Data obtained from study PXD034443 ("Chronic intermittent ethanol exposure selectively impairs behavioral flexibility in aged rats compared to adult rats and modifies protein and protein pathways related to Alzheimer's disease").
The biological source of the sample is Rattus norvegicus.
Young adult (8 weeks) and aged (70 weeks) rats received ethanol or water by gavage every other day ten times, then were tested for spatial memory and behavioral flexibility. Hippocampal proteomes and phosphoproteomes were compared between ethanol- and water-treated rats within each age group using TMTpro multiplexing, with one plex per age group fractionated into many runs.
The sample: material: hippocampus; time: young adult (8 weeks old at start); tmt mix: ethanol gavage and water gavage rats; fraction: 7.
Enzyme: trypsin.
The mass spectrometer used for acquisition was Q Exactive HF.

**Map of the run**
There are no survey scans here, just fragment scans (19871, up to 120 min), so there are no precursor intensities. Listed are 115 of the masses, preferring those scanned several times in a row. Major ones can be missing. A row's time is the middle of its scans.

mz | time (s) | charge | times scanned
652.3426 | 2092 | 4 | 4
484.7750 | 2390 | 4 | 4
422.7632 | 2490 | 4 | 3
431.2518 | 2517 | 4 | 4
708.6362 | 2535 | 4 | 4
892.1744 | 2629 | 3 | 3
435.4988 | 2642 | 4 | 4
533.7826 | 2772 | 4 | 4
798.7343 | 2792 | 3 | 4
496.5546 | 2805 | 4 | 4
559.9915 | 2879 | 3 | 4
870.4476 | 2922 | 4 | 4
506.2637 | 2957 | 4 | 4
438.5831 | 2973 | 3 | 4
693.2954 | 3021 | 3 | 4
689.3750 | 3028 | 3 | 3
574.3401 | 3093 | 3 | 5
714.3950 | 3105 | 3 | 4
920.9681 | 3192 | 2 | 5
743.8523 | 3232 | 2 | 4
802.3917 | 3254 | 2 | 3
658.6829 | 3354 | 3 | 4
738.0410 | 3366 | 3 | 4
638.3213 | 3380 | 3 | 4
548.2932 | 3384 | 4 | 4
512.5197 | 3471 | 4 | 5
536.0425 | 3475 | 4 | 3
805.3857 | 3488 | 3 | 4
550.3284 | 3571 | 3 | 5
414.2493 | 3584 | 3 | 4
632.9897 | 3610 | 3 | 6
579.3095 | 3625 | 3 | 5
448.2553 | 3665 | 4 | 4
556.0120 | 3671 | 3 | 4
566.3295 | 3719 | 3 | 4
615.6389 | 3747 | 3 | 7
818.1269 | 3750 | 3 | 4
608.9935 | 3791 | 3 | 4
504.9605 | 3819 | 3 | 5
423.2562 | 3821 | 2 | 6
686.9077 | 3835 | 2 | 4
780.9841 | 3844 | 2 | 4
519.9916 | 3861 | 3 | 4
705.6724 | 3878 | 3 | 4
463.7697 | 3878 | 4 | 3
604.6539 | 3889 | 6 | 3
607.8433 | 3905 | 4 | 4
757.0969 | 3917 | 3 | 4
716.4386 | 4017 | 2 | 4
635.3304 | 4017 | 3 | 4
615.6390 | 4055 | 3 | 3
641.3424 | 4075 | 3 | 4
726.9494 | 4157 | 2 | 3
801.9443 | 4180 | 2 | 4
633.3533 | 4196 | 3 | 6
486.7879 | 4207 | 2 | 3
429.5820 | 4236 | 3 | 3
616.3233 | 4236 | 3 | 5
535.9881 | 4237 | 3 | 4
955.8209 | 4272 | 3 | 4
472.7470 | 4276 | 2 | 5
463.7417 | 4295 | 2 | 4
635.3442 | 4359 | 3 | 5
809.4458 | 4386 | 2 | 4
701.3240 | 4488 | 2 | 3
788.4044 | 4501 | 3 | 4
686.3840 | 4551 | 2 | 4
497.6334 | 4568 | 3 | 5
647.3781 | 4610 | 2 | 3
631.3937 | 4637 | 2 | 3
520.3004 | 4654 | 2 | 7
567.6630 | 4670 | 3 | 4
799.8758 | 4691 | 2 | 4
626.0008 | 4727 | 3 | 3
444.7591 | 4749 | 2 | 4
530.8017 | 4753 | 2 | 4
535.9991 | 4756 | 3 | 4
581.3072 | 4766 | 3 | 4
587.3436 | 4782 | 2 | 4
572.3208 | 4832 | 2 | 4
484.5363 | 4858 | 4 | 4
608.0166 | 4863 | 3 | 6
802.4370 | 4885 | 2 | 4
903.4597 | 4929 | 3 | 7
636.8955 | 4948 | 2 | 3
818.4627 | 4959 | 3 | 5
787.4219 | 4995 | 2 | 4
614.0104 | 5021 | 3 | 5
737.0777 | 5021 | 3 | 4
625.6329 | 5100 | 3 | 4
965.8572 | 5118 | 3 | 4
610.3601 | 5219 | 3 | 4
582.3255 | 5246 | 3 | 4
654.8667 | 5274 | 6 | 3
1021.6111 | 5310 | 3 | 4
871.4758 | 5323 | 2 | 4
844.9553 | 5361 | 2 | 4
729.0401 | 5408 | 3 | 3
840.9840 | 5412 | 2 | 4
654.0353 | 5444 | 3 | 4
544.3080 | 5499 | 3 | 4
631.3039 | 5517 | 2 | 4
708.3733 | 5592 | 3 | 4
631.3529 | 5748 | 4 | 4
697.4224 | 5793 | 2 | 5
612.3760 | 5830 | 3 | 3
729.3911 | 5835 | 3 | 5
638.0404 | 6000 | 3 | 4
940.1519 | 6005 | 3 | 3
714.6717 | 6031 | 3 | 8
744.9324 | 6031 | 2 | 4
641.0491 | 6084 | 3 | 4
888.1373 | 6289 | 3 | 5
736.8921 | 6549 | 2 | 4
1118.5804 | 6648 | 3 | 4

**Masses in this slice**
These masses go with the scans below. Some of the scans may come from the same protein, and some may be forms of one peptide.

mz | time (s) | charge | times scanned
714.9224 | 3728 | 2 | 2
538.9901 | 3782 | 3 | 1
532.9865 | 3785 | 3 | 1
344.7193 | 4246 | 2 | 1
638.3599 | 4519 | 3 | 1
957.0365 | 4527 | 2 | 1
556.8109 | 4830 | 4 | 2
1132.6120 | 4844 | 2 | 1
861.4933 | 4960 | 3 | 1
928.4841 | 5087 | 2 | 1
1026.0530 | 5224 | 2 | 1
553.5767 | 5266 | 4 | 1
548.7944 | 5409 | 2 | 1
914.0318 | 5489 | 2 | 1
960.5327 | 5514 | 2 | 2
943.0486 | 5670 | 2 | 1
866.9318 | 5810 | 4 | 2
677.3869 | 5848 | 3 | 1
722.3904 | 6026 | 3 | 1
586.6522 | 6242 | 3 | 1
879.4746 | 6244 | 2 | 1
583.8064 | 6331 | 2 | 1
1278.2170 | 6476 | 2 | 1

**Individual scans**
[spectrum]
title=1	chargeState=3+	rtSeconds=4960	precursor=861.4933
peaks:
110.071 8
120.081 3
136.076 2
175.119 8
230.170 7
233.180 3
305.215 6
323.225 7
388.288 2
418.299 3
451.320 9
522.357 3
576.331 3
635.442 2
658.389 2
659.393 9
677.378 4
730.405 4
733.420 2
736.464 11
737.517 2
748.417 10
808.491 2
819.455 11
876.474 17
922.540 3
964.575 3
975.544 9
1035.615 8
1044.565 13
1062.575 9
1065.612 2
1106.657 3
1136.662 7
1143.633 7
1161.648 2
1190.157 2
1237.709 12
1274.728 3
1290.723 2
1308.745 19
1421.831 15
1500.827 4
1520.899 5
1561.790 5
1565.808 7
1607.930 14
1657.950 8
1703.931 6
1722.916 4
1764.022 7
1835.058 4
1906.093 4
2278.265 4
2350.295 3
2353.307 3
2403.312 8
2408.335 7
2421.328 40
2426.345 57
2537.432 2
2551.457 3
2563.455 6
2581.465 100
Peaks accounted for: 175.119 (y1+) | 305.215 (cleaved tag) | 576.331 (b3+) | 677.378 (b4+) | 730.405 (b5-H2O+) | 736.464 (y3+) | 748.417 (b5+) | 819.455 (b6+) | 876.474 (b7+) | 964.575 (y5+) | 975.544 (b8+) | 1035.615 (y6+) | 1044.565 (b9-H2O+) | 1062.575 (b9+) | 1136.662 (y7+) | 1143.633 (b10-H2O+) | 1161.648 (b10+) | 1237.709 (y8+) | 1274.728 (b11+) | 1308.745 (y9+) | 1421.831 (y10+) | 1520.899 (y11+) | 1607.930 (y12+) | 1764.022 (y14+) | 1835.058 (y15+) | 1906.093 (y16+) | 2408.335 (b19+)
Leading candidate: [+304.2071]-PSSTAAGVSVIATTALDK[+304.2071]ER (confidence 99%)

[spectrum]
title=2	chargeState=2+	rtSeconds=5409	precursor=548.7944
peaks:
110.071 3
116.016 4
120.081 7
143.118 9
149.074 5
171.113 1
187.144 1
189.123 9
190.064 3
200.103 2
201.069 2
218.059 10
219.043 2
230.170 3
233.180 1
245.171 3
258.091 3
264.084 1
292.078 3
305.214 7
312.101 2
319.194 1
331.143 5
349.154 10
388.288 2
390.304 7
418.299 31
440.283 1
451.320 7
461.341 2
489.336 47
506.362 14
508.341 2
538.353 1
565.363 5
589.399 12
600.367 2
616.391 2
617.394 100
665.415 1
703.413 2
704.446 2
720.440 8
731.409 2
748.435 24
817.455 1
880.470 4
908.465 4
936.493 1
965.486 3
Peaks accounted for: 171.113 (y2-H2O+) | 189.123 (y2+) | 190.064 (int. C[+57.0215]G-CO) | 200.103 (int. AQ) | 218.059 (int. C[+57.0215]G) | 264.084 (int. MC[+57.0215]-CO) | 292.078 (int. MC[+57.0215]) | 305.214 (cleaved tag) | 331.143 (y3-H2O+) | 349.154 (y3+) | 390.304 (a1+) | 418.299 (b1+) | 461.341 (a2+) | 489.336 (b2+) | 589.399 (a3+) | 600.367 (b3-NH3+) | 617.394 (b3+) | 720.440 (a4+) | 731.409 (b4-NH3+) | 748.435 (b4+) | 880.470 (a5+) | 908.465 (b5+) | 965.486 (b6+)
Leading candidate: [+304.2071]-LAQMC[+57.0215]GL (confidence 99%)

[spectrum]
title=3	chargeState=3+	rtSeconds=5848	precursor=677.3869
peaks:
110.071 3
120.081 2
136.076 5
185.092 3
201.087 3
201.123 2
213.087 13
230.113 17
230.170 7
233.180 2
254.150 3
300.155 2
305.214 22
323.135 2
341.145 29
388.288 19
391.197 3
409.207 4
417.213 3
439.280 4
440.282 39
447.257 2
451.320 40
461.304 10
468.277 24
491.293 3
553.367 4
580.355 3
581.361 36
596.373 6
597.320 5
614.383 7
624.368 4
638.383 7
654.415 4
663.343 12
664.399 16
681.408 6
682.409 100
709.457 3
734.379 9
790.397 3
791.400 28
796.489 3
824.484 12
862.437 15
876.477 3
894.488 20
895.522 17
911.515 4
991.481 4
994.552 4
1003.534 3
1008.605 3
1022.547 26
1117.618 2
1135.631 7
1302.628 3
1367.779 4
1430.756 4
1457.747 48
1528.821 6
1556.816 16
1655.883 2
Peaks accounted for: 136.076 (Imm-Y) | 185.092 (int. PD-CO) | 213.087 (int. PD) | 305.214 (cleaved tag) | 341.145 (int. PDQ) | 440.282 (a1+) | 451.320 (y1+) | 468.277 (b1+) | 553.367 (a2+) | 581.361 (b2+) | 596.373 (y2-H2O+) | 614.383 (y2+) | 654.415 (a3+) | 664.399 (b3-H2O+) | 682.409 (b3+) | 709.457 (y3-H2O+) | 824.484 (y4+) | 876.477 (b5-H2O+) | 894.488 (b5+) | 895.522 (y5+) | 994.552 (a6+) | 1008.605 (y6+) | 1022.547 (b6+) | 1117.618 (b7-H2O+) | 1135.631 (b7+)
Leading candidate: [+304.2071]-YITPDQLAD[-18.0106]LYK[+304.2071] (confidence 80%)

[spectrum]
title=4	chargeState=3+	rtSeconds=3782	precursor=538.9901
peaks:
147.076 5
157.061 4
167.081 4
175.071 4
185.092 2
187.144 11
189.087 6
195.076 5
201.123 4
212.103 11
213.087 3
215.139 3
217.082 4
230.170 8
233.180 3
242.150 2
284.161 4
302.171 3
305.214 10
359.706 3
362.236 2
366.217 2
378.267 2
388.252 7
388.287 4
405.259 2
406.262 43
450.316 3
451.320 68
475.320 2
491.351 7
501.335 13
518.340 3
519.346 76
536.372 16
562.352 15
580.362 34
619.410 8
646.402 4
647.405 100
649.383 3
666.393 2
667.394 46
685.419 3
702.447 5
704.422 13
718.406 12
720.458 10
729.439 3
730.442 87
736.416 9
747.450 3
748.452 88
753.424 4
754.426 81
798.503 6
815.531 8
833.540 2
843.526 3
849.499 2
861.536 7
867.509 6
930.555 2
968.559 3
Peaks accounted for: 147.076 (int. SS-CO) | 157.061 (int. SS-H2O) | 175.071 (int. SS) | 187.144 (int. TL-CO) | 189.087 (int. SE-CO) | 201.123 (int. LS) | 215.139 (int. TL) | 217.082 (int. SE) | 242.150 (int. LQ) | 284.161 (int. TLS-H2O) | 302.171 (int. TLS) | 305.214 (cleaved tag) | 378.267 (a1+) | 406.262 (b1+) | 451.320 (y1+) | 491.351 (a2+) | 501.335 (b2-H2O+) | 519.346 (b2+) | 562.352 (y2-H2O+) | 580.362 (y2+) | 619.410 (a3+) | 647.405 (b3+) | 649.383 (y3-H2O+) | 667.394 (y3+) | 720.458 (a4+) | 730.442 (b4-H2O+) | 736.416 (y4-H2O+) | 748.452 (b4+) | 754.426 (y4+) | 833.540 (a5+) | 843.526 (b5-H2O+) | 849.499 (y5-H2O+) | 861.536 (b5+) | 867.509 (y5+) | 930.555 (b6-H2O+) | 968.559 (y6+)
Leading candidate: [+304.2071]-TLQTLSSEK[+304.2071] (confidence 99%)

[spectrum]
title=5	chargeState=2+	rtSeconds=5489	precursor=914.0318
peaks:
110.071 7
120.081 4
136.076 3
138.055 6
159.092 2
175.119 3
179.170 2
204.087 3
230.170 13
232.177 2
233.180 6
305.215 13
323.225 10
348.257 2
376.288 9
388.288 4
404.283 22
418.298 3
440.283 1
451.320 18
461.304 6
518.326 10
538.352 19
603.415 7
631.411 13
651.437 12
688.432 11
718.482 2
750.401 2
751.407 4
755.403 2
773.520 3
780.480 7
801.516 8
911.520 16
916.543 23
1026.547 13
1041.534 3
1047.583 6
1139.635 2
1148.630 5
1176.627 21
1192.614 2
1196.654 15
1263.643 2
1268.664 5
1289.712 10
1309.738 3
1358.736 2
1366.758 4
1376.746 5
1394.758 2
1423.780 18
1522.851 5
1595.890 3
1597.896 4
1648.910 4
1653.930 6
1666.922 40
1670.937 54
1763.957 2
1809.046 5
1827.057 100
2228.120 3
Peaks accounted for: 305.215 (cleaved tag) | 376.288 (a1+) | 404.283 (b1+) | 451.320 (y1+) | 461.304 (b2+) | 518.326 (b3+) | 538.352 (y2+) | 603.415 (a4+) | 631.411 (b4+) | 651.437 (y3+) | 688.432 (b5+) | 773.520 (a6+) | 780.480 (y4+) | 801.516 (b6+) | 911.520 (y5+) | 916.543 (b7+) | 1026.547 (y6+) | 1047.583 (b8+) | 1139.635 (y7+) | 1148.630 (a9+) | 1176.627 (b9+) | 1196.654 (y8+) | 1289.712 (b10+) | 1309.738 (y9+) | 1358.736 (b11-H2O+) | 1366.758 (y10+) | 1376.746 (b11+) | 1423.780 (y11+) | 1827.057 (p+)
Leading candidate: [+304.2071]-VGGIGIDMEISK[+304.2071] (confidence 99%)

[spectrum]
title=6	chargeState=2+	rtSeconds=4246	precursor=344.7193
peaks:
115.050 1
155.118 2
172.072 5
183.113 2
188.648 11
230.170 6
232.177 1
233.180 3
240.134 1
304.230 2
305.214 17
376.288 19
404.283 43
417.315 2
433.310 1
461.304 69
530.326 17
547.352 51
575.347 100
Peaks accounted for: no ion series assigned
Leading candidate: unassigned

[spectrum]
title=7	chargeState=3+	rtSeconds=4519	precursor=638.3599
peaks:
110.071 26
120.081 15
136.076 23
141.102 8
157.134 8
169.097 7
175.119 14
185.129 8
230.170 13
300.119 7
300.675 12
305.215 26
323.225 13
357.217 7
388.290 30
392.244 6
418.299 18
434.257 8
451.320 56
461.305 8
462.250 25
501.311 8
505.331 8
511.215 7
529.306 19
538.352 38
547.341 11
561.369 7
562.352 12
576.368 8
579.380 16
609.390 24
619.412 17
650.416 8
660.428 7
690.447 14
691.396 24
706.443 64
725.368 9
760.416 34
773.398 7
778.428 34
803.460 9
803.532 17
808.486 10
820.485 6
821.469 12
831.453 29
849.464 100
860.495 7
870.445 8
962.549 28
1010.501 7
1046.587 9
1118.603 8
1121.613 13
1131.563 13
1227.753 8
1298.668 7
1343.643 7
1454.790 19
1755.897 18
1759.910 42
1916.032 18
Peaks accounted for: 141.102 (int. PA-CO) | 157.134 (int. AI-CO) | 169.097 (int. PA) | 185.129 (int. AI) | 305.215 (cleaved tag) | 418.299 (b1+) | 451.320 (y1+) | 505.331 (b2+) | 538.352 (y2+) | 576.368 (b3+) | 609.390 (y3+) | 691.396 (b4+) | 706.443 (y4+) | 760.416 (b5-H2O+) | 778.428 (b5+) | 803.460 (y5-NH3+) | 820.485 (y5+) | 821.469 (a6+) | 831.453 (b6-H2O+) | 849.464 (b6+) | 962.549 (b7+)
Leading candidate: [+304.2071]-ISADSAIMNPASK[+304.2071] (confidence 99%)

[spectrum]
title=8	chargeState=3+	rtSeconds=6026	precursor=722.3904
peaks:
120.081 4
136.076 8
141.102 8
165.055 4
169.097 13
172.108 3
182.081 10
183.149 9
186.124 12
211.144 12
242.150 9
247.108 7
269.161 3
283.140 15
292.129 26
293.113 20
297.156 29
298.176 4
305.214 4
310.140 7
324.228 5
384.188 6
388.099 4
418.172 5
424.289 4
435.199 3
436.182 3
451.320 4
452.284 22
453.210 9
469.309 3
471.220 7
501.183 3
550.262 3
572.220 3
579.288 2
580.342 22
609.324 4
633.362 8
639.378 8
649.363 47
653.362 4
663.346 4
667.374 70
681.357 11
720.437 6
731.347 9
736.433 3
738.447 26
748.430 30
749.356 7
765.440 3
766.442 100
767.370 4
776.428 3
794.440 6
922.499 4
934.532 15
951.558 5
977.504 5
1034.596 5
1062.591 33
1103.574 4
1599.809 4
Peaks accounted for: 120.081 (Imm-F) | 136.076 (Imm-Y) | 141.102 (int. PA-CO) | 169.097 (int. PA) | 182.081 (y1+) | 183.149 (int. PL-CO) | 211.144 (int. PL) | 242.150 (int. LQ) | 283.140 (int. QPG) | 292.129 (y2-H2O+) | 293.113 (y2-NH3+) | 297.156 (int. PAQ) | 298.176 (int. SPL) | 305.214 (cleaved tag) | 310.140 (y2+) | 324.228 (int. PLL) | 384.188 (int. PGQT) | 424.289 (a1+) | 452.284 (b1+) | 471.220 (int. PGQTS) | 579.288 (int. PAQPGQ) | 580.342 (b2+) | 633.362 (y5+) | 639.378 (a3+) | 649.363 (b3-H2O+) | 667.374 (b3+) | 738.447 (a4+) | 748.430 (b4-H2O+) | 766.442 (b4+) | 934.532 (b6+) | 1034.596 (a7+) | 1062.591 (b7+) | 1103.574 (y10+)
Leading candidate: [+304.2071]-FQSVPAQPGQTSPLLQY (confidence 99%)

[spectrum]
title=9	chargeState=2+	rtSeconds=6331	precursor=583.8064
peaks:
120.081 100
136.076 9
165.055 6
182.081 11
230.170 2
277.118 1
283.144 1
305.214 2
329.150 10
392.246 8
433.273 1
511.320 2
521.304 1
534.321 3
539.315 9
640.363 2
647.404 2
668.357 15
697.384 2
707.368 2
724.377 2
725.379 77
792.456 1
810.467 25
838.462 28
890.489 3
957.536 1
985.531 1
Peaks accounted for: 120.081 (Imm-F) | 136.076 (Imm-Y) | 182.081 (y1+) | 277.118 (int. FE) | 305.214 (cleaved tag) | 329.150 (y2+) | 392.246 (b1+) | 511.320 (a2+) | 521.304 (b2-H2O+) | 539.315 (b2+) | 640.363 (a3+) | 668.357 (b3+) | 697.384 (a4+) | 707.368 (b4-H2O+) | 725.379 (b4+) | 810.467 (a5+) | 838.462 (b5+) | 957.536 (a6+) | 985.531 (b6+)
Leading candidate: [+304.2071]-SFEGLFY (confidence 99%)

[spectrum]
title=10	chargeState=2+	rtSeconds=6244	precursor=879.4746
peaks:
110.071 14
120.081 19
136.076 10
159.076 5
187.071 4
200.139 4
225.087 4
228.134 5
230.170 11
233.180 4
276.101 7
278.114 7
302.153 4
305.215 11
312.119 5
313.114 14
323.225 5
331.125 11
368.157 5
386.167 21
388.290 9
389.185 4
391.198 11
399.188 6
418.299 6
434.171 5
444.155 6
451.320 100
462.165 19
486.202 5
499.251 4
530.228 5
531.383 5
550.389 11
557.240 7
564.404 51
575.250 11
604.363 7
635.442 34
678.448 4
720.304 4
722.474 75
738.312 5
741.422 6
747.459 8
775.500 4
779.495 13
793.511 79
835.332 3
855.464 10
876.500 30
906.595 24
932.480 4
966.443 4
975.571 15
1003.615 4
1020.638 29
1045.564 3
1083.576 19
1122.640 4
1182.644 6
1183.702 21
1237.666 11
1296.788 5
Peaks accounted for: 136.076 (Imm-Y) | 159.076 (a2+) | 187.071 (b2+) | 200.139 (int. NL-CO) | 228.134 (int. NL) | 276.101 (int. SGM) | 278.114 (int. YN) | 302.153 (int. GML) | 305.215 (cleaved tag) | 313.114 (b4-H2O+) | 331.125 (b4+) | 389.185 (int. SGML) | 391.198 (int. LYN) | 434.171 (a5+) | 444.155 (b5-H2O+) | 451.320 (y1+) | 462.165 (b5+) | 557.240 (b6-H2O+) | 564.404 (y2+) | 575.250 (b6+) | 635.442 (y3+) | 720.304 (b7-H2O+) | 722.474 (y4+) | 738.312 (b7+) | 775.500 (y5-H2O+) | 793.511 (y5+) | 835.332 (b8-NH3+) | 906.595 (y6+) | 1003.615 (y7-NH3+) | 1020.638 (y7+) | 1183.702 (y8+) | 1296.788 (y9+)
Leading candidate: DASGMLYNLASAIK[+304.2071] (confidence 99%)

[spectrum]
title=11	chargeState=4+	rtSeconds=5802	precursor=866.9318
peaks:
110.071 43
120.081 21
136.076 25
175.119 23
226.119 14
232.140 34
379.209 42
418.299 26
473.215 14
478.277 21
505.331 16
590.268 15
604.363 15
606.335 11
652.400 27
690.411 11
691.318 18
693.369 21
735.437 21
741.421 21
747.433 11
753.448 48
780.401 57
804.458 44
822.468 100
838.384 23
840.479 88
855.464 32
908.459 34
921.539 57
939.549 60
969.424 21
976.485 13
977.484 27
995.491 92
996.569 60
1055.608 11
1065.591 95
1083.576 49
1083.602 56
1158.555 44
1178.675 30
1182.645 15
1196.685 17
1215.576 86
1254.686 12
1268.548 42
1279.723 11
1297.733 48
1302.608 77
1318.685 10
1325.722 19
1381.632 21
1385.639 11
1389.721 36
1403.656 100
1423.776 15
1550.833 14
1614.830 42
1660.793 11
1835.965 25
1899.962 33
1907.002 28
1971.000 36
Peaks accounted for: 110.071 (Imm-H) | 120.081 (Imm-F) | 136.076 (Imm-Y) | 175.119 (y1+) | 418.299 (b1+) | 590.268 (y4+) | 691.318 (y5+) | 838.384 (y6+) | 969.424 (y7+) | 977.484 (b15-NH3++) | 1254.686 (b8-CH4SO+) | 1268.548 (y10+) | 1318.685 (b8+) | 1325.722 (b9-CH4SO+) | 1381.632 (y11+) | 1389.721 (b9+) | 1550.833 (b11-CH4SO+) | 1614.830 (b11+) | 1835.965 (b14-CH4SO+) | 1899.962 (b14+) | 1907.002 (b15-CH4SO+) | 1971.000 (b15+)
Leading candidate: [+304.2071]-LLEM[+15.9949]NLM[+15.9949]HAPQVADAILGNQMFTHYDR (confidence 99%)

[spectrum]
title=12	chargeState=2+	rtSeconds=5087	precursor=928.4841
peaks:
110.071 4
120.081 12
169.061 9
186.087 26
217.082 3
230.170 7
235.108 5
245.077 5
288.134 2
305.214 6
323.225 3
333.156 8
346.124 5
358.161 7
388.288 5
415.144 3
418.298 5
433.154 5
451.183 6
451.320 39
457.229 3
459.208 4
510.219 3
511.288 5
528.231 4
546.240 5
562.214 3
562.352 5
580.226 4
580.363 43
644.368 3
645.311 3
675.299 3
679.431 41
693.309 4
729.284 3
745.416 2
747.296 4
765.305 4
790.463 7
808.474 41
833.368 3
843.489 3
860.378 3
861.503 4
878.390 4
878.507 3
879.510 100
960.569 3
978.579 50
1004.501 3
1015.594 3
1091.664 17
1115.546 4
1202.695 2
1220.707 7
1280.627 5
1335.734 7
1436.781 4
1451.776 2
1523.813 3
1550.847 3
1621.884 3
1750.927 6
Peaks accounted for: 120.081 (Imm-F) | 169.061 (b2-NH3+) | 186.087 (b2+) | 217.082 (int. TD) | 235.108 (int. FS) | 245.077 (int. DE) | 305.214 (cleaved tag) | 333.156 (b3+) | 346.124 (int. TDE) | 358.161 (int. DEL) | 433.154 (int. STDE) | 451.183 (int. FSTD) | 451.320 (y1+) | 457.229 (int. DELV) | 459.208 (int. TDEL) | 562.352 (y2-H2O+) | 580.363 (y2+) | 679.431 (y3+) | 747.296 (b7-H2O+) | 765.305 (b7+) | 790.463 (y4-H2O+) | 808.474 (y4+) | 860.378 (b8-H2O+) | 861.503 (y5-H2O+) | 878.390 (b8+) | 879.510 (y5+) | 960.569 (y6-H2O+) | 978.579 (y6+) | 1091.664 (y7+) | 1202.695 (y8-H2O+) | 1220.707 (y8+) | 1335.734 (y9+) | 1436.781 (y10+) | 1523.813 (y11+)
Leading candidate: GQFSTDELVAEVEK[+304.2071] (confidence 99%)

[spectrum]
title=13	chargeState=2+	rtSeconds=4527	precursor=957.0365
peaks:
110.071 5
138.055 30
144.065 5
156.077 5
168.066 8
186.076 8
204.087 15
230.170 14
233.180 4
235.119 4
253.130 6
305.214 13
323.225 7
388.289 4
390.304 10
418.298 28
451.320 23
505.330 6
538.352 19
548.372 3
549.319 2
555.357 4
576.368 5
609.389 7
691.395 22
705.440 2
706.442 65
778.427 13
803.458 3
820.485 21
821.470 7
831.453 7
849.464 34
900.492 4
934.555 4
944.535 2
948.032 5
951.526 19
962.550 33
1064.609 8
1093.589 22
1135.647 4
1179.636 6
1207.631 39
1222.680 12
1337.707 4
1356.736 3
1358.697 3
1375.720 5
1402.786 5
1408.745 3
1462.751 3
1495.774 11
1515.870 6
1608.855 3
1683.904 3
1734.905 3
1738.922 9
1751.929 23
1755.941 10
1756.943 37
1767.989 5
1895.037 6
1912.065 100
Same neutral mass as scan 7, in a different charge state and at about the same time. The peaks in common include scan 7's b5+, b6+, b7+, y1+, y2+, y3+, y4+ and y5+.
Peaks accounted for: 305.214 (cleaved tag) | 390.304 (a1+) | 418.298 (b1+) | 451.320 (y1+) | 505.330 (b2+) | 538.352 (y2+) | 548.372 (a3+) | 576.368 (b3+) | 609.389 (y3+) | 691.395 (b4+) | 706.442 (y4+) | 778.427 (b5+) | 803.458 (y5-NH3+) | 820.485 (y5+) | 821.470 (a6+) | 831.453 (b6-H2O+) | 849.464 (b6+) | 934.555 (a7+) | 944.535 (b7-H2O+) | 948.032 (p-H2O++) | 951.526 (y6+) | 962.550 (b7+) | 1064.609 (y7+) | 1093.589 (b8+) | 1135.647 (y8+) | 1179.636 (a9+) | 1207.631 (b9+) | 1222.680 (y9+) | 1337.707 (y10+) | 1358.697 (b11-NH3+) | 1375.720 (b11+) | 1408.745 (y11+) | 1462.751 (b12+) | 1495.774 (y12+)
Leading candidate: [+304.2071]-ISADSAIMNPASK[+304.2071] (confidence 99%)

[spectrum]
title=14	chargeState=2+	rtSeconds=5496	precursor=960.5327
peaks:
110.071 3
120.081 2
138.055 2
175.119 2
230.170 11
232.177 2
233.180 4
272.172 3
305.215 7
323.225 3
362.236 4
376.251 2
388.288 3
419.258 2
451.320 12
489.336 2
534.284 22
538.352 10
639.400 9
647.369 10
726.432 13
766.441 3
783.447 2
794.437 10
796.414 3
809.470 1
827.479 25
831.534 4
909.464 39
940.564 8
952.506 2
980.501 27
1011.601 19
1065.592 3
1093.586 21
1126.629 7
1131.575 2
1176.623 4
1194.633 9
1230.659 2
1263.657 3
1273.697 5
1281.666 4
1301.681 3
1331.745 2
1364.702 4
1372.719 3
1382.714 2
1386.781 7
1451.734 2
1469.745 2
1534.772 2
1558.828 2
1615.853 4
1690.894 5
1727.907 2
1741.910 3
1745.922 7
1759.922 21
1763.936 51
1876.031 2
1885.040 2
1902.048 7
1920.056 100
Peaks accounted for: 120.081 (Imm-F) | 305.215 (cleaved tag) | 362.236 (b1+) | 419.258 (b2+) | 451.320 (y1+) | 534.284 (b3+) | 538.352 (y2+) | 639.400 (y3+) | 647.369 (b4+) | 726.432 (y4+) | 766.441 (a5+) | 794.437 (b5+) | 809.470 (y5-H2O+) | 827.479 (y5+) | 909.464 (b6+) | 940.564 (y6+) | 952.506 (a7+) | 980.501 (b7+) | 1011.601 (y7+) | 1065.592 (a8+) | 1093.586 (b8+) | 1126.629 (y8+) | 1176.623 (b9-H2O+) | 1194.633 (b9+) | 1263.657 (b10-H2O+) | 1273.697 (y9+) | 1281.666 (b10+) | 1364.702 (b11-H2O+) | 1382.714 (b11+) | 1386.781 (y10+) | 1451.734 (b12-H2O+) | 1469.745 (b12+) | 1558.828 (y12+) | 1920.056 (p+)
Leading candidate: [+304.2071]-GGDLFDAITSTSK[+304.2071] (confidence 99%)
Likely interfering peptide: [+304.2071]-YGAAEPHTVAAFLGGAAAQEVIK[+304.2071]/3 at m/z 960.54, with 796.414 (b5+) | 1131.575 (b8+) | 1301.681 (b10+) | 1372.719 (b11+)

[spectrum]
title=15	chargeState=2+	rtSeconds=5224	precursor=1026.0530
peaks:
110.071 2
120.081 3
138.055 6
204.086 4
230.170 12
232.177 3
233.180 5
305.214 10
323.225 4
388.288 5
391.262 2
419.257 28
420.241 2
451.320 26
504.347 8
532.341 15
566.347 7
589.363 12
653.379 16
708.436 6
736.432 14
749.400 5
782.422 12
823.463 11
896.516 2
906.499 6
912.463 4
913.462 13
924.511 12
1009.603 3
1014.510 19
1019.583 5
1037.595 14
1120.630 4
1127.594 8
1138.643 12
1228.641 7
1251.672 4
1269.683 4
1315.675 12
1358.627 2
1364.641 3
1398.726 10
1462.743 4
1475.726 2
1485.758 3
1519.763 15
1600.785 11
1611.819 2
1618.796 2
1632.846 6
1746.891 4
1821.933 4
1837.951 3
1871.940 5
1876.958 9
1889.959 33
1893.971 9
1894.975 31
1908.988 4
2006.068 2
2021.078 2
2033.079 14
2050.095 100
Peaks accounted for: 120.081 (Imm-F) | 305.214 (cleaved tag) | 391.262 (a1+) | 419.257 (b1+) | 451.320 (y1+) | 504.347 (a2+) | 532.341 (b2+) | 566.347 (y2+) | 589.363 (b3+) | 653.379 (y3+) | 708.436 (a4+) | 736.432 (b4+) | 782.422 (y4+) | 823.463 (b5+) | 896.516 (a6+) | 906.499 (b6-H2O+) | 913.462 (y5+) | 924.511 (b6+) | 1009.603 (a7+) | 1014.510 (y6+) | 1019.583 (b7-H2O+) | 1037.595 (b7+) | 1120.630 (b8-H2O+) | 1127.594 (y7+) | 1138.643 (b8+) | 1228.641 (y8+) | 1251.672 (b9-H2O+) | 1269.683 (b9+) | 1315.675 (y9+) | 1398.726 (b10+) | 1462.743 (y10+) | 1485.758 (b11+) | 1519.763 (y11+) | 1600.785 (b12+) | 1632.846 (y12+)
Leading candidate: [+304.2071]-NIGFSTLTMESDK[+304.2071] (confidence 99%)

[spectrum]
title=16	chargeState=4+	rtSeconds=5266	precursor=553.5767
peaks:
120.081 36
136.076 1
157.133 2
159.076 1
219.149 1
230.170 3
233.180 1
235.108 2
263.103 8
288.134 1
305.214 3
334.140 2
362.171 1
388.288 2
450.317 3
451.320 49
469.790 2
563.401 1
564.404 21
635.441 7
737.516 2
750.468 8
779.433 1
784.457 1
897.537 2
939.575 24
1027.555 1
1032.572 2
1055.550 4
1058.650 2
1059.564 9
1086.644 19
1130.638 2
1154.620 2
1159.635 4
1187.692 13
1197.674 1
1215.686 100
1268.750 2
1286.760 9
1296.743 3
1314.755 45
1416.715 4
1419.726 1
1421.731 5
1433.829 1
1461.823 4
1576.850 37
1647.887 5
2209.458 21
Peaks accounted for: 120.081 (Imm-F) | 235.108 (int. DF-CO) | 263.103 (int. DF) | 305.214 (cleaved tag) | 334.140 (int. FDA) | 362.171 (int. VFD) | 451.320 (y1+) | 564.404 (y2+) | 635.441 (y3+) | 737.516 (b1+) | 750.468 (y4+) | 897.537 (y5+) | 939.575 (b3+) | 1058.650 (a4+) | 1086.644 (b4+) | 1187.692 (a5+) | 1197.674 (b5-H2O+) | 1215.686 (b5+) | 1286.760 (a6+) | 1296.743 (b6-H2O+) | 1314.755 (b6+) | 1433.829 (a7+) | 1461.823 (b7+) | 1576.850 (b8+) | 1647.887 (b9+)
Leading candidate: [+304.2071]-K[+304.2071]SDFEVFDALK[+304.2071] (confidence 99%)

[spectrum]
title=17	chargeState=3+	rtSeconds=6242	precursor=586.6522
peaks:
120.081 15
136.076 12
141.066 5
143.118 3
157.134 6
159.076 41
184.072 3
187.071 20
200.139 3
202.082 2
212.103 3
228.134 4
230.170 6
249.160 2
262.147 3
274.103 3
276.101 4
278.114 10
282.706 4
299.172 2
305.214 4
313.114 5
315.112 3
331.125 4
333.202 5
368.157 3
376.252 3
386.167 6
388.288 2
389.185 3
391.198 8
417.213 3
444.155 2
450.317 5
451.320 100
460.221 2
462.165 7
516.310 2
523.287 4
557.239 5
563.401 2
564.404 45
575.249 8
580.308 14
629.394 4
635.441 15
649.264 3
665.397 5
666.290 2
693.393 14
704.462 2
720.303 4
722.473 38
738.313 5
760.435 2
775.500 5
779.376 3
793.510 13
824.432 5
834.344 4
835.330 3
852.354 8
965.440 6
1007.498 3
Same neutral mass as scan 10, at another charge and at about the same time. The peaks in common include that scan's b5+, b6+, b7+, y1+, y2+, y3+, y4+ and y5+.
Peaks accounted for: 136.076 (Imm-Y) | 159.076 (a2+) | 187.071 (b2+) | 200.139 (int. NL-CO) | 228.134 (int. NL) | 274.103 (b3+) | 276.101 (int. SGM) | 278.114 (int. YN) | 282.706 (y2++) | 299.172 (int. NLA) | 305.214 (cleaved tag) | 313.114 (b4-H2O+) | 331.125 (b4+) | 389.185 (int. SGML) | 391.198 (int. LYN) | 444.155 (b5-H2O+) | 451.320 (y1+) | 462.165 (b5+) | 557.239 (b6-H2O+) | 564.404 (y2+) | 575.249 (b6+) | 635.441 (y3+) | 704.462 (y4-H2O+) | 720.303 (b7-H2O+) | 722.473 (y4+) | 738.313 (b7+) | 775.500 (y5-H2O+) | 793.510 (y5+) | 834.344 (b8-H2O+) | 835.330 (b8-NH3+) | 852.354 (b8+) | 965.440 (b9+)
Leading candidate: DASGMLYNLASAIK[+304.2071] (confidence 99%)

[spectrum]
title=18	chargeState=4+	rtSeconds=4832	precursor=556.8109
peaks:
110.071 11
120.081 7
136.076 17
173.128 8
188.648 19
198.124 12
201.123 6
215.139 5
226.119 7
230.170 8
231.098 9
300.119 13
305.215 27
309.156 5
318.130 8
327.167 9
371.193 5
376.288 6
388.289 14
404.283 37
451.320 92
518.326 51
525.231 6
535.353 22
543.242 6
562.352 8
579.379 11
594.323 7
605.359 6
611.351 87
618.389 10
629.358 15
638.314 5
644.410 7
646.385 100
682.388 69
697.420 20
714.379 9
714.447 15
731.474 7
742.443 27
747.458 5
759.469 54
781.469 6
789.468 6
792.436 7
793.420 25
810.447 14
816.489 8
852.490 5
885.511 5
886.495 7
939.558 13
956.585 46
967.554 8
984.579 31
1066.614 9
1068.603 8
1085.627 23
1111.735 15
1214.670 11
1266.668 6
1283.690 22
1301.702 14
Peaks accounted for: 173.128 (int. SL-CO) | 201.123 (int. SL) | 300.119 (int. T[-18.0106]ES) | 305.215 (cleaved tag) | 327.167 (int. GSVT[-18.0106]) | 376.288 (a1+) | 404.283 (b1+) | 451.320 (y1+) | 518.326 (b2+) | 594.323 (y2-NH3+) | 611.351 (y2+) | 618.389 (a3+) | 629.358 (b3-NH3+) | 646.385 (b3+) | 682.388 (y3+) | 731.474 (a4+) | 742.443 (b4-NH3+) | 759.469 (b4+) | 792.436 (y4-H2O+) | 793.420 (y4-NH3+) | 810.447 (y4+) | 816.489 (b5+) | 885.511 (b6-H2O+) | 886.495 (b6-NH3+) | 984.579 (b7-H2O+) | 1068.603 (b8-NH3+) | 1085.627 (b8+) | 1214.670 (b9+) | 1283.690 (b10-H2O+) | 1301.702 (b10+)
Leading candidate: [+304.2071]-VNQIGSVT[-18.0106]ESLQAC[+57.0215]K[+304.2071] (confidence 30%) or [+304.2071]-VNQIGS[-18.0106]VTESLQAC[+57.0215]K[+304.2071] (confidence 25%) or [+304.2071]-VNQIGSVTES[-18.0106]LQAC[+57.0215]K[+304.2071] (confidence 10%) or [+304.2071]-VNQIGS[-18.0106]VTESIQAC[+57.0215]K[+304.2071] (confidence 10%)

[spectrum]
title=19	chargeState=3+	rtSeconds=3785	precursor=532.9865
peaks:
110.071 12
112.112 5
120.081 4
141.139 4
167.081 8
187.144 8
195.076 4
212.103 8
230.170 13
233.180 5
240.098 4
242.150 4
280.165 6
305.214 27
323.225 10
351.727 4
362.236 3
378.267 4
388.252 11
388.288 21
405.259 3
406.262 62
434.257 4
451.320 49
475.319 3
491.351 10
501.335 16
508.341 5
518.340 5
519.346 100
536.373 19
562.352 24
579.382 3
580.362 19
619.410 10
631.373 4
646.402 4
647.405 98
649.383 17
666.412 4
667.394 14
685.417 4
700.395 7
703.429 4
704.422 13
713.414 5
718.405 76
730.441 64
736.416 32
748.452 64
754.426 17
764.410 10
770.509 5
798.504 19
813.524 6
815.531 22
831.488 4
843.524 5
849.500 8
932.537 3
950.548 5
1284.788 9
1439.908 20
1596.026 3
Compared with scan 4, this peptide measures about 18.01 Da lighter. Recurring here: scan 4's b1+, b2+, b3+, b4+, y1+ and y2+. Shifted by that mass: scan 4's y3+ to 649.383, y4+ to 736.416, y5+ to 849.500, y6+ to 950.548.
Peaks accounted for: 242.150 (int. LQ) | 305.214 (cleaved tag) | 378.267 (a1+) | 406.262 (b1+) | 451.320 (y1+) | 491.351 (a2+) | 501.335 (b2-H2O+) | 519.346 (b2+) | 562.352 (y2-H2O+) | 580.362 (y2+) | 619.410 (a3+) | 631.373 (y3-H2O+) | 647.405 (b3+) | 649.383 (y3+) | 718.405 (y4-H2O+) | 730.441 (b4-H2O+) | 736.416 (y4+) | 748.452 (b4+) | 831.488 (y5-H2O+) | 843.524 (b5-H2O+) | 849.500 (y5+) | 932.537 (y6-H2O+) | 950.548 (y6+)
Leading candidate: [+304.2071]-TLQTLSS[-18.0106]EK[+304.2071] (confidence 55%) or [+304.2071]-TLQTLS[-18.0106]SEK[+304.2071] (confidence 30%)

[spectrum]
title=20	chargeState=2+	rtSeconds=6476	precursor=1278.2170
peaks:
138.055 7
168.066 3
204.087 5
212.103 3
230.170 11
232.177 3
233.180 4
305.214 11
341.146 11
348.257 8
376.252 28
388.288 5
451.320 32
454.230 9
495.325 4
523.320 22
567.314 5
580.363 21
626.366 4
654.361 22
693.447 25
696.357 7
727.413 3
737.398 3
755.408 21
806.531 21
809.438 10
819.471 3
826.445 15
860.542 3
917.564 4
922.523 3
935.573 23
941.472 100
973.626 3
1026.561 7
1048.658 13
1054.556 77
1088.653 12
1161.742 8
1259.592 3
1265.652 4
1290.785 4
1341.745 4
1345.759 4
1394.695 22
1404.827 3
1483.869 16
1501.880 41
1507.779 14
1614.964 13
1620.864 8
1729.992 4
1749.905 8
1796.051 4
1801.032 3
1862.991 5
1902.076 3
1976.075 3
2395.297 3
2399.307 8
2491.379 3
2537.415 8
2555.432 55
Peaks accounted for: 212.103 (int. PN) | 305.214 (cleaved tag) | 341.146 (int. PNE) | 348.257 (a1+) | 376.252 (b1+) | 451.320 (y1+) | 454.230 (int. LPNE) | 495.325 (a2+) | 523.320 (b2+) | 567.314 (int. PNELI) | 580.363 (y2+) | 626.366 (a3+) | 654.361 (b3+) | 693.447 (y3+) | 696.357 (int. PNELIE) | 727.413 (a4+) | 737.398 (b4-H2O+) | 755.408 (b4+) | 806.531 (y4+) | 826.445 (b5+) | 917.564 (y5-H2O+) | 935.573 (y5+) | 941.472 (b6+) | 1026.561 (a7+) | 1048.658 (y6+) | 1054.556 (b7+) | 1161.742 (y7+) | 1265.652 (b9+) | 1290.785 (y8+) | 1394.695 (b10+) | 1404.827 (y9+) | 1483.869 (y10-H2O+) | 1501.880 (y10+) | 1507.779 (b11+) | 1614.964 (y11+) | 1620.864 (b12+) | 1729.992 (y12+) | 1749.905 (b13+) | 1801.032 (y13+) | 1862.991 (b14+) | 1902.076 (y14+) | 1976.075 (b15+) | 2555.432 (p+)
Leading candidate: [+304.2071]-AFMTADLPNELIELLEK[+304.2071] (confidence 99%)

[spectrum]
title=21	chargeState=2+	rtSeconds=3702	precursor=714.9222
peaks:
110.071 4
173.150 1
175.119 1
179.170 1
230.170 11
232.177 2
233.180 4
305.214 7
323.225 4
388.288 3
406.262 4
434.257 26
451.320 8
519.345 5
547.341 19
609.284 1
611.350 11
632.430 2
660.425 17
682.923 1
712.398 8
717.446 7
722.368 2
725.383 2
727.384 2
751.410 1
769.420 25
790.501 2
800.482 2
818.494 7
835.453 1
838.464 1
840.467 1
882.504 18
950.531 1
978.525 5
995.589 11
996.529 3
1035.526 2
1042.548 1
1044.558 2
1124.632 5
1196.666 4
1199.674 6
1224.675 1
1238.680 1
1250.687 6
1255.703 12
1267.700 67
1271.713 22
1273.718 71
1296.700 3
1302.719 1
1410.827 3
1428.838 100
Peaks accounted for: 305.214 (cleaved tag) | 406.262 (a1+) | 434.257 (b1+) | 451.320 (y1+) | 519.345 (a2+) | 547.341 (b2+) | 611.350 (y2+) | 632.430 (a3+) | 660.425 (b3+) | 712.398 (y3+) | 717.446 (b4+) | 751.410 (y4-H2O+) | 769.420 (y4+) | 790.501 (a5+) | 800.482 (b5-H2O+) | 818.494 (b5+) | 882.504 (y5+) | 950.531 (a6+) | 978.525 (b6+) | 995.589 (y6+) | 1428.838 (p+)
Leading candidate: [+304.2071]-EILGTC[+57.0215]K[+304.2071] (confidence 99%)

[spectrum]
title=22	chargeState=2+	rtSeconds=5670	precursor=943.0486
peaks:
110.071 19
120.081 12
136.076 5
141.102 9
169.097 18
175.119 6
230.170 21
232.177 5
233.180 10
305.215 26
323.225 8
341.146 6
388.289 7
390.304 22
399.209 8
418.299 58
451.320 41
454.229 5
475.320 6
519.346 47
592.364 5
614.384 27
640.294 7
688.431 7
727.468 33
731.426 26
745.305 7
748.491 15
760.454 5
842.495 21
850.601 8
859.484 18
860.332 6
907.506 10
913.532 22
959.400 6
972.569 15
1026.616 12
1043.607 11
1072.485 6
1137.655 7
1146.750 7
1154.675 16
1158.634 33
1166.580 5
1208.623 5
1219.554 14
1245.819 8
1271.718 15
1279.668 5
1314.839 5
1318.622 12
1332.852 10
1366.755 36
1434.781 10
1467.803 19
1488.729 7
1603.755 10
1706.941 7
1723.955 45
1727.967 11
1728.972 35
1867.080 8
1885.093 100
Peaks accounted for: 136.076 (Imm-Y) | 305.215 (cleaved tag) | 341.146 (int. PDQ) | 390.304 (a1+) | 418.299 (b1+) | 451.320 (y1+) | 454.229 (int. PDQL) | 519.346 (b2+) | 614.384 (y2+) | 640.294 (int. PDQLAD) | 727.468 (y3+) | 731.426 (b4+) | 842.495 (y4+) | 859.484 (b5+) | 913.532 (y5+) | 972.569 (b6+) | 1026.616 (y6+) | 1043.607 (b7+) | 1137.655 (y7-NH3+) | 1154.675 (y7+) | 1158.634 (b8+) | 1271.718 (b9+) | 1366.755 (y9+) | 1434.781 (b10+) | 1467.803 (y10+) | 1885.093 (p+)
Leading candidate: [+304.2071]-ITPDQLADLYK[+304.2071] (confidence 99%)

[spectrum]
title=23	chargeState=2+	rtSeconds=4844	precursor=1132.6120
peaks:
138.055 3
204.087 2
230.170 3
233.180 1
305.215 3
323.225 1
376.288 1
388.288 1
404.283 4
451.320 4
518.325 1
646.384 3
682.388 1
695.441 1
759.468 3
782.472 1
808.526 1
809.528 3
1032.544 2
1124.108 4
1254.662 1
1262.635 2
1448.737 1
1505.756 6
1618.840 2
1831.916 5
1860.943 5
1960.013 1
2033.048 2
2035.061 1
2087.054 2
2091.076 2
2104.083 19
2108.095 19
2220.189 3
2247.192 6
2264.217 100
Peaks accounted for: 305.215 (cleaved tag) | 376.288 (a1+) | 404.283 (b1+) | 451.320 (y1+) | 518.325 (b2+) | 646.384 (b3+) | 682.388 (y3+) | 759.468 (b4+) | 1124.108 (p-NH3++) | 1254.662 (b9+) | 1262.635 (y8+) | 1448.737 (y10+) | 1505.756 (y11+) | 1618.840 (y12+) | 1860.943 (y14+) | 2264.217 (p+)
Leading candidate: [+304.2071]-VNQIGSVTESLQAC[+57.0215]K[+304.2071] + a sodium ion in place of a proton (+21.982 Da) (site open) (confidence 60%) or [+304.2071]-VNQIGSVTESIQAC[+57.0215]K[+304.2071] + a sodium ion in place of a proton (+21.982 Da) (site open) (confidence 30%)

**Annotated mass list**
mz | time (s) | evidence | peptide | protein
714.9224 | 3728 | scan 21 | [+304.2071]-EILGTC[+57.0215]K[+304.2071] | Vcl
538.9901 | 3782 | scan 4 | [+304.2071]-TLQTLSSEK[+304.2071] | Dclk1
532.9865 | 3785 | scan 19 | [+304.2071]-TLQTLSS[-18.0106]EK[+304.2071] (site uncertain) | Dclk1
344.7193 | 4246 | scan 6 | not assigned | -
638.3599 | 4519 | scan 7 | [+304.2071]-ISADSAIMNPASK[+304.2071] | Cltc
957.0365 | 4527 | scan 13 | [+304.2071]-ISADSAIMNPASK[+304.2071] | Cltc
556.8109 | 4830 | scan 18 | [+304.2071]-VNQIGSVT[-18.0106]ESLQAC[+57.0215]K[+304.2071] (only a guess) | Eno1 (or a close relative), if the peptide is right
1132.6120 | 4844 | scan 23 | [+304.2071]-VNQIGSVTESLQAC[+57.0215]K[+304.2071], carrying a sodium ion in place of a proton (+21.982 Da) at an undetermined site (I or L uncertain) | Eno1 (or a close relative)
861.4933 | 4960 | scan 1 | [+304.2071]-PSSTAAGVSVIATTALDK[+304.2071]ER | Dclk1
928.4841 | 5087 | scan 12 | GQFSTDELVAEVEK[+304.2071] | Cltc
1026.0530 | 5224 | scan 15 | [+304.2071]-NIGFSTLTMESDK[+304.2071] | Cltc
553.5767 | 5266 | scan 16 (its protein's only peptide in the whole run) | [+304.2071]-K[+304.2071]SDFEVFDALK[+304.2071] | Prkab2 (rests on one peptide)
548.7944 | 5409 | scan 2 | [+304.2071]-LAQMC[+57.0215]GL | Cltc
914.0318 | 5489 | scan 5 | [+304.2071]-VGGIGIDMEISK[+304.2071] | Dld
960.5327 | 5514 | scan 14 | [+304.2071]-GGDLFDAITSTSK[+304.2071] | Dclk1
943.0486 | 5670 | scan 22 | [+304.2071]-ITPDQLADLYK[+304.2071] | Eno1
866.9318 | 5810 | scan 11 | [+304.2071]-LLEM[+15.9949]NLM[+15.9949]HAPQVADAILGNQMFTHYDR | Cltc
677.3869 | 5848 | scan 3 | [+304.2071]-YITPDQLAD[-18.0106]LYK[+304.2071] (uncertain) | Eno1, if the peptide is right
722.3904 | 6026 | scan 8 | [+304.2071]-FQSVPAQPGQTSPLLQY | Cltc
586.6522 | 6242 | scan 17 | DASGMLYNLASAIK[+304.2071] | Dclk1
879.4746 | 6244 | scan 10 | DASGMLYNLASAIK[+304.2071] | Dclk1
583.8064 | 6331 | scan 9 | [+304.2071]-SFEGLFY | Cltc
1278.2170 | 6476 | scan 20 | [+304.2071]-AFMTADLPNELIELLEK[+304.2071] | Cltc

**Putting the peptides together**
- Scans 1, 4, 10, 14, 17 and 19: 4 peptides of Serine/threonine-protein kinase DCLK1 (Dclk1, A0A8I5ZWQ8). These scans cover residues 46-54, 486-498, 503-516 and 691-710 of its 756 residues.
- Scans 2, 7, 8, 9, 11, 12, 13, 15 and 20: 8 peptides of Clathrin heavy chain 1 (Cltc, P11442). These scans cover residues 24-36, 66-78, 401-417, 584-610, 707-713, 838-851, 994-1010 and 1268-1274 of its 1675 residues.
- Scans 22 and 23: 2 peptides of Alpha-enolase (Eno1, P04764). These scans cover residues 271-281 and 344-358 of its 434 residues. 1 of the peptides could also come from a close relative. Scans 3 and 18 may belong here too.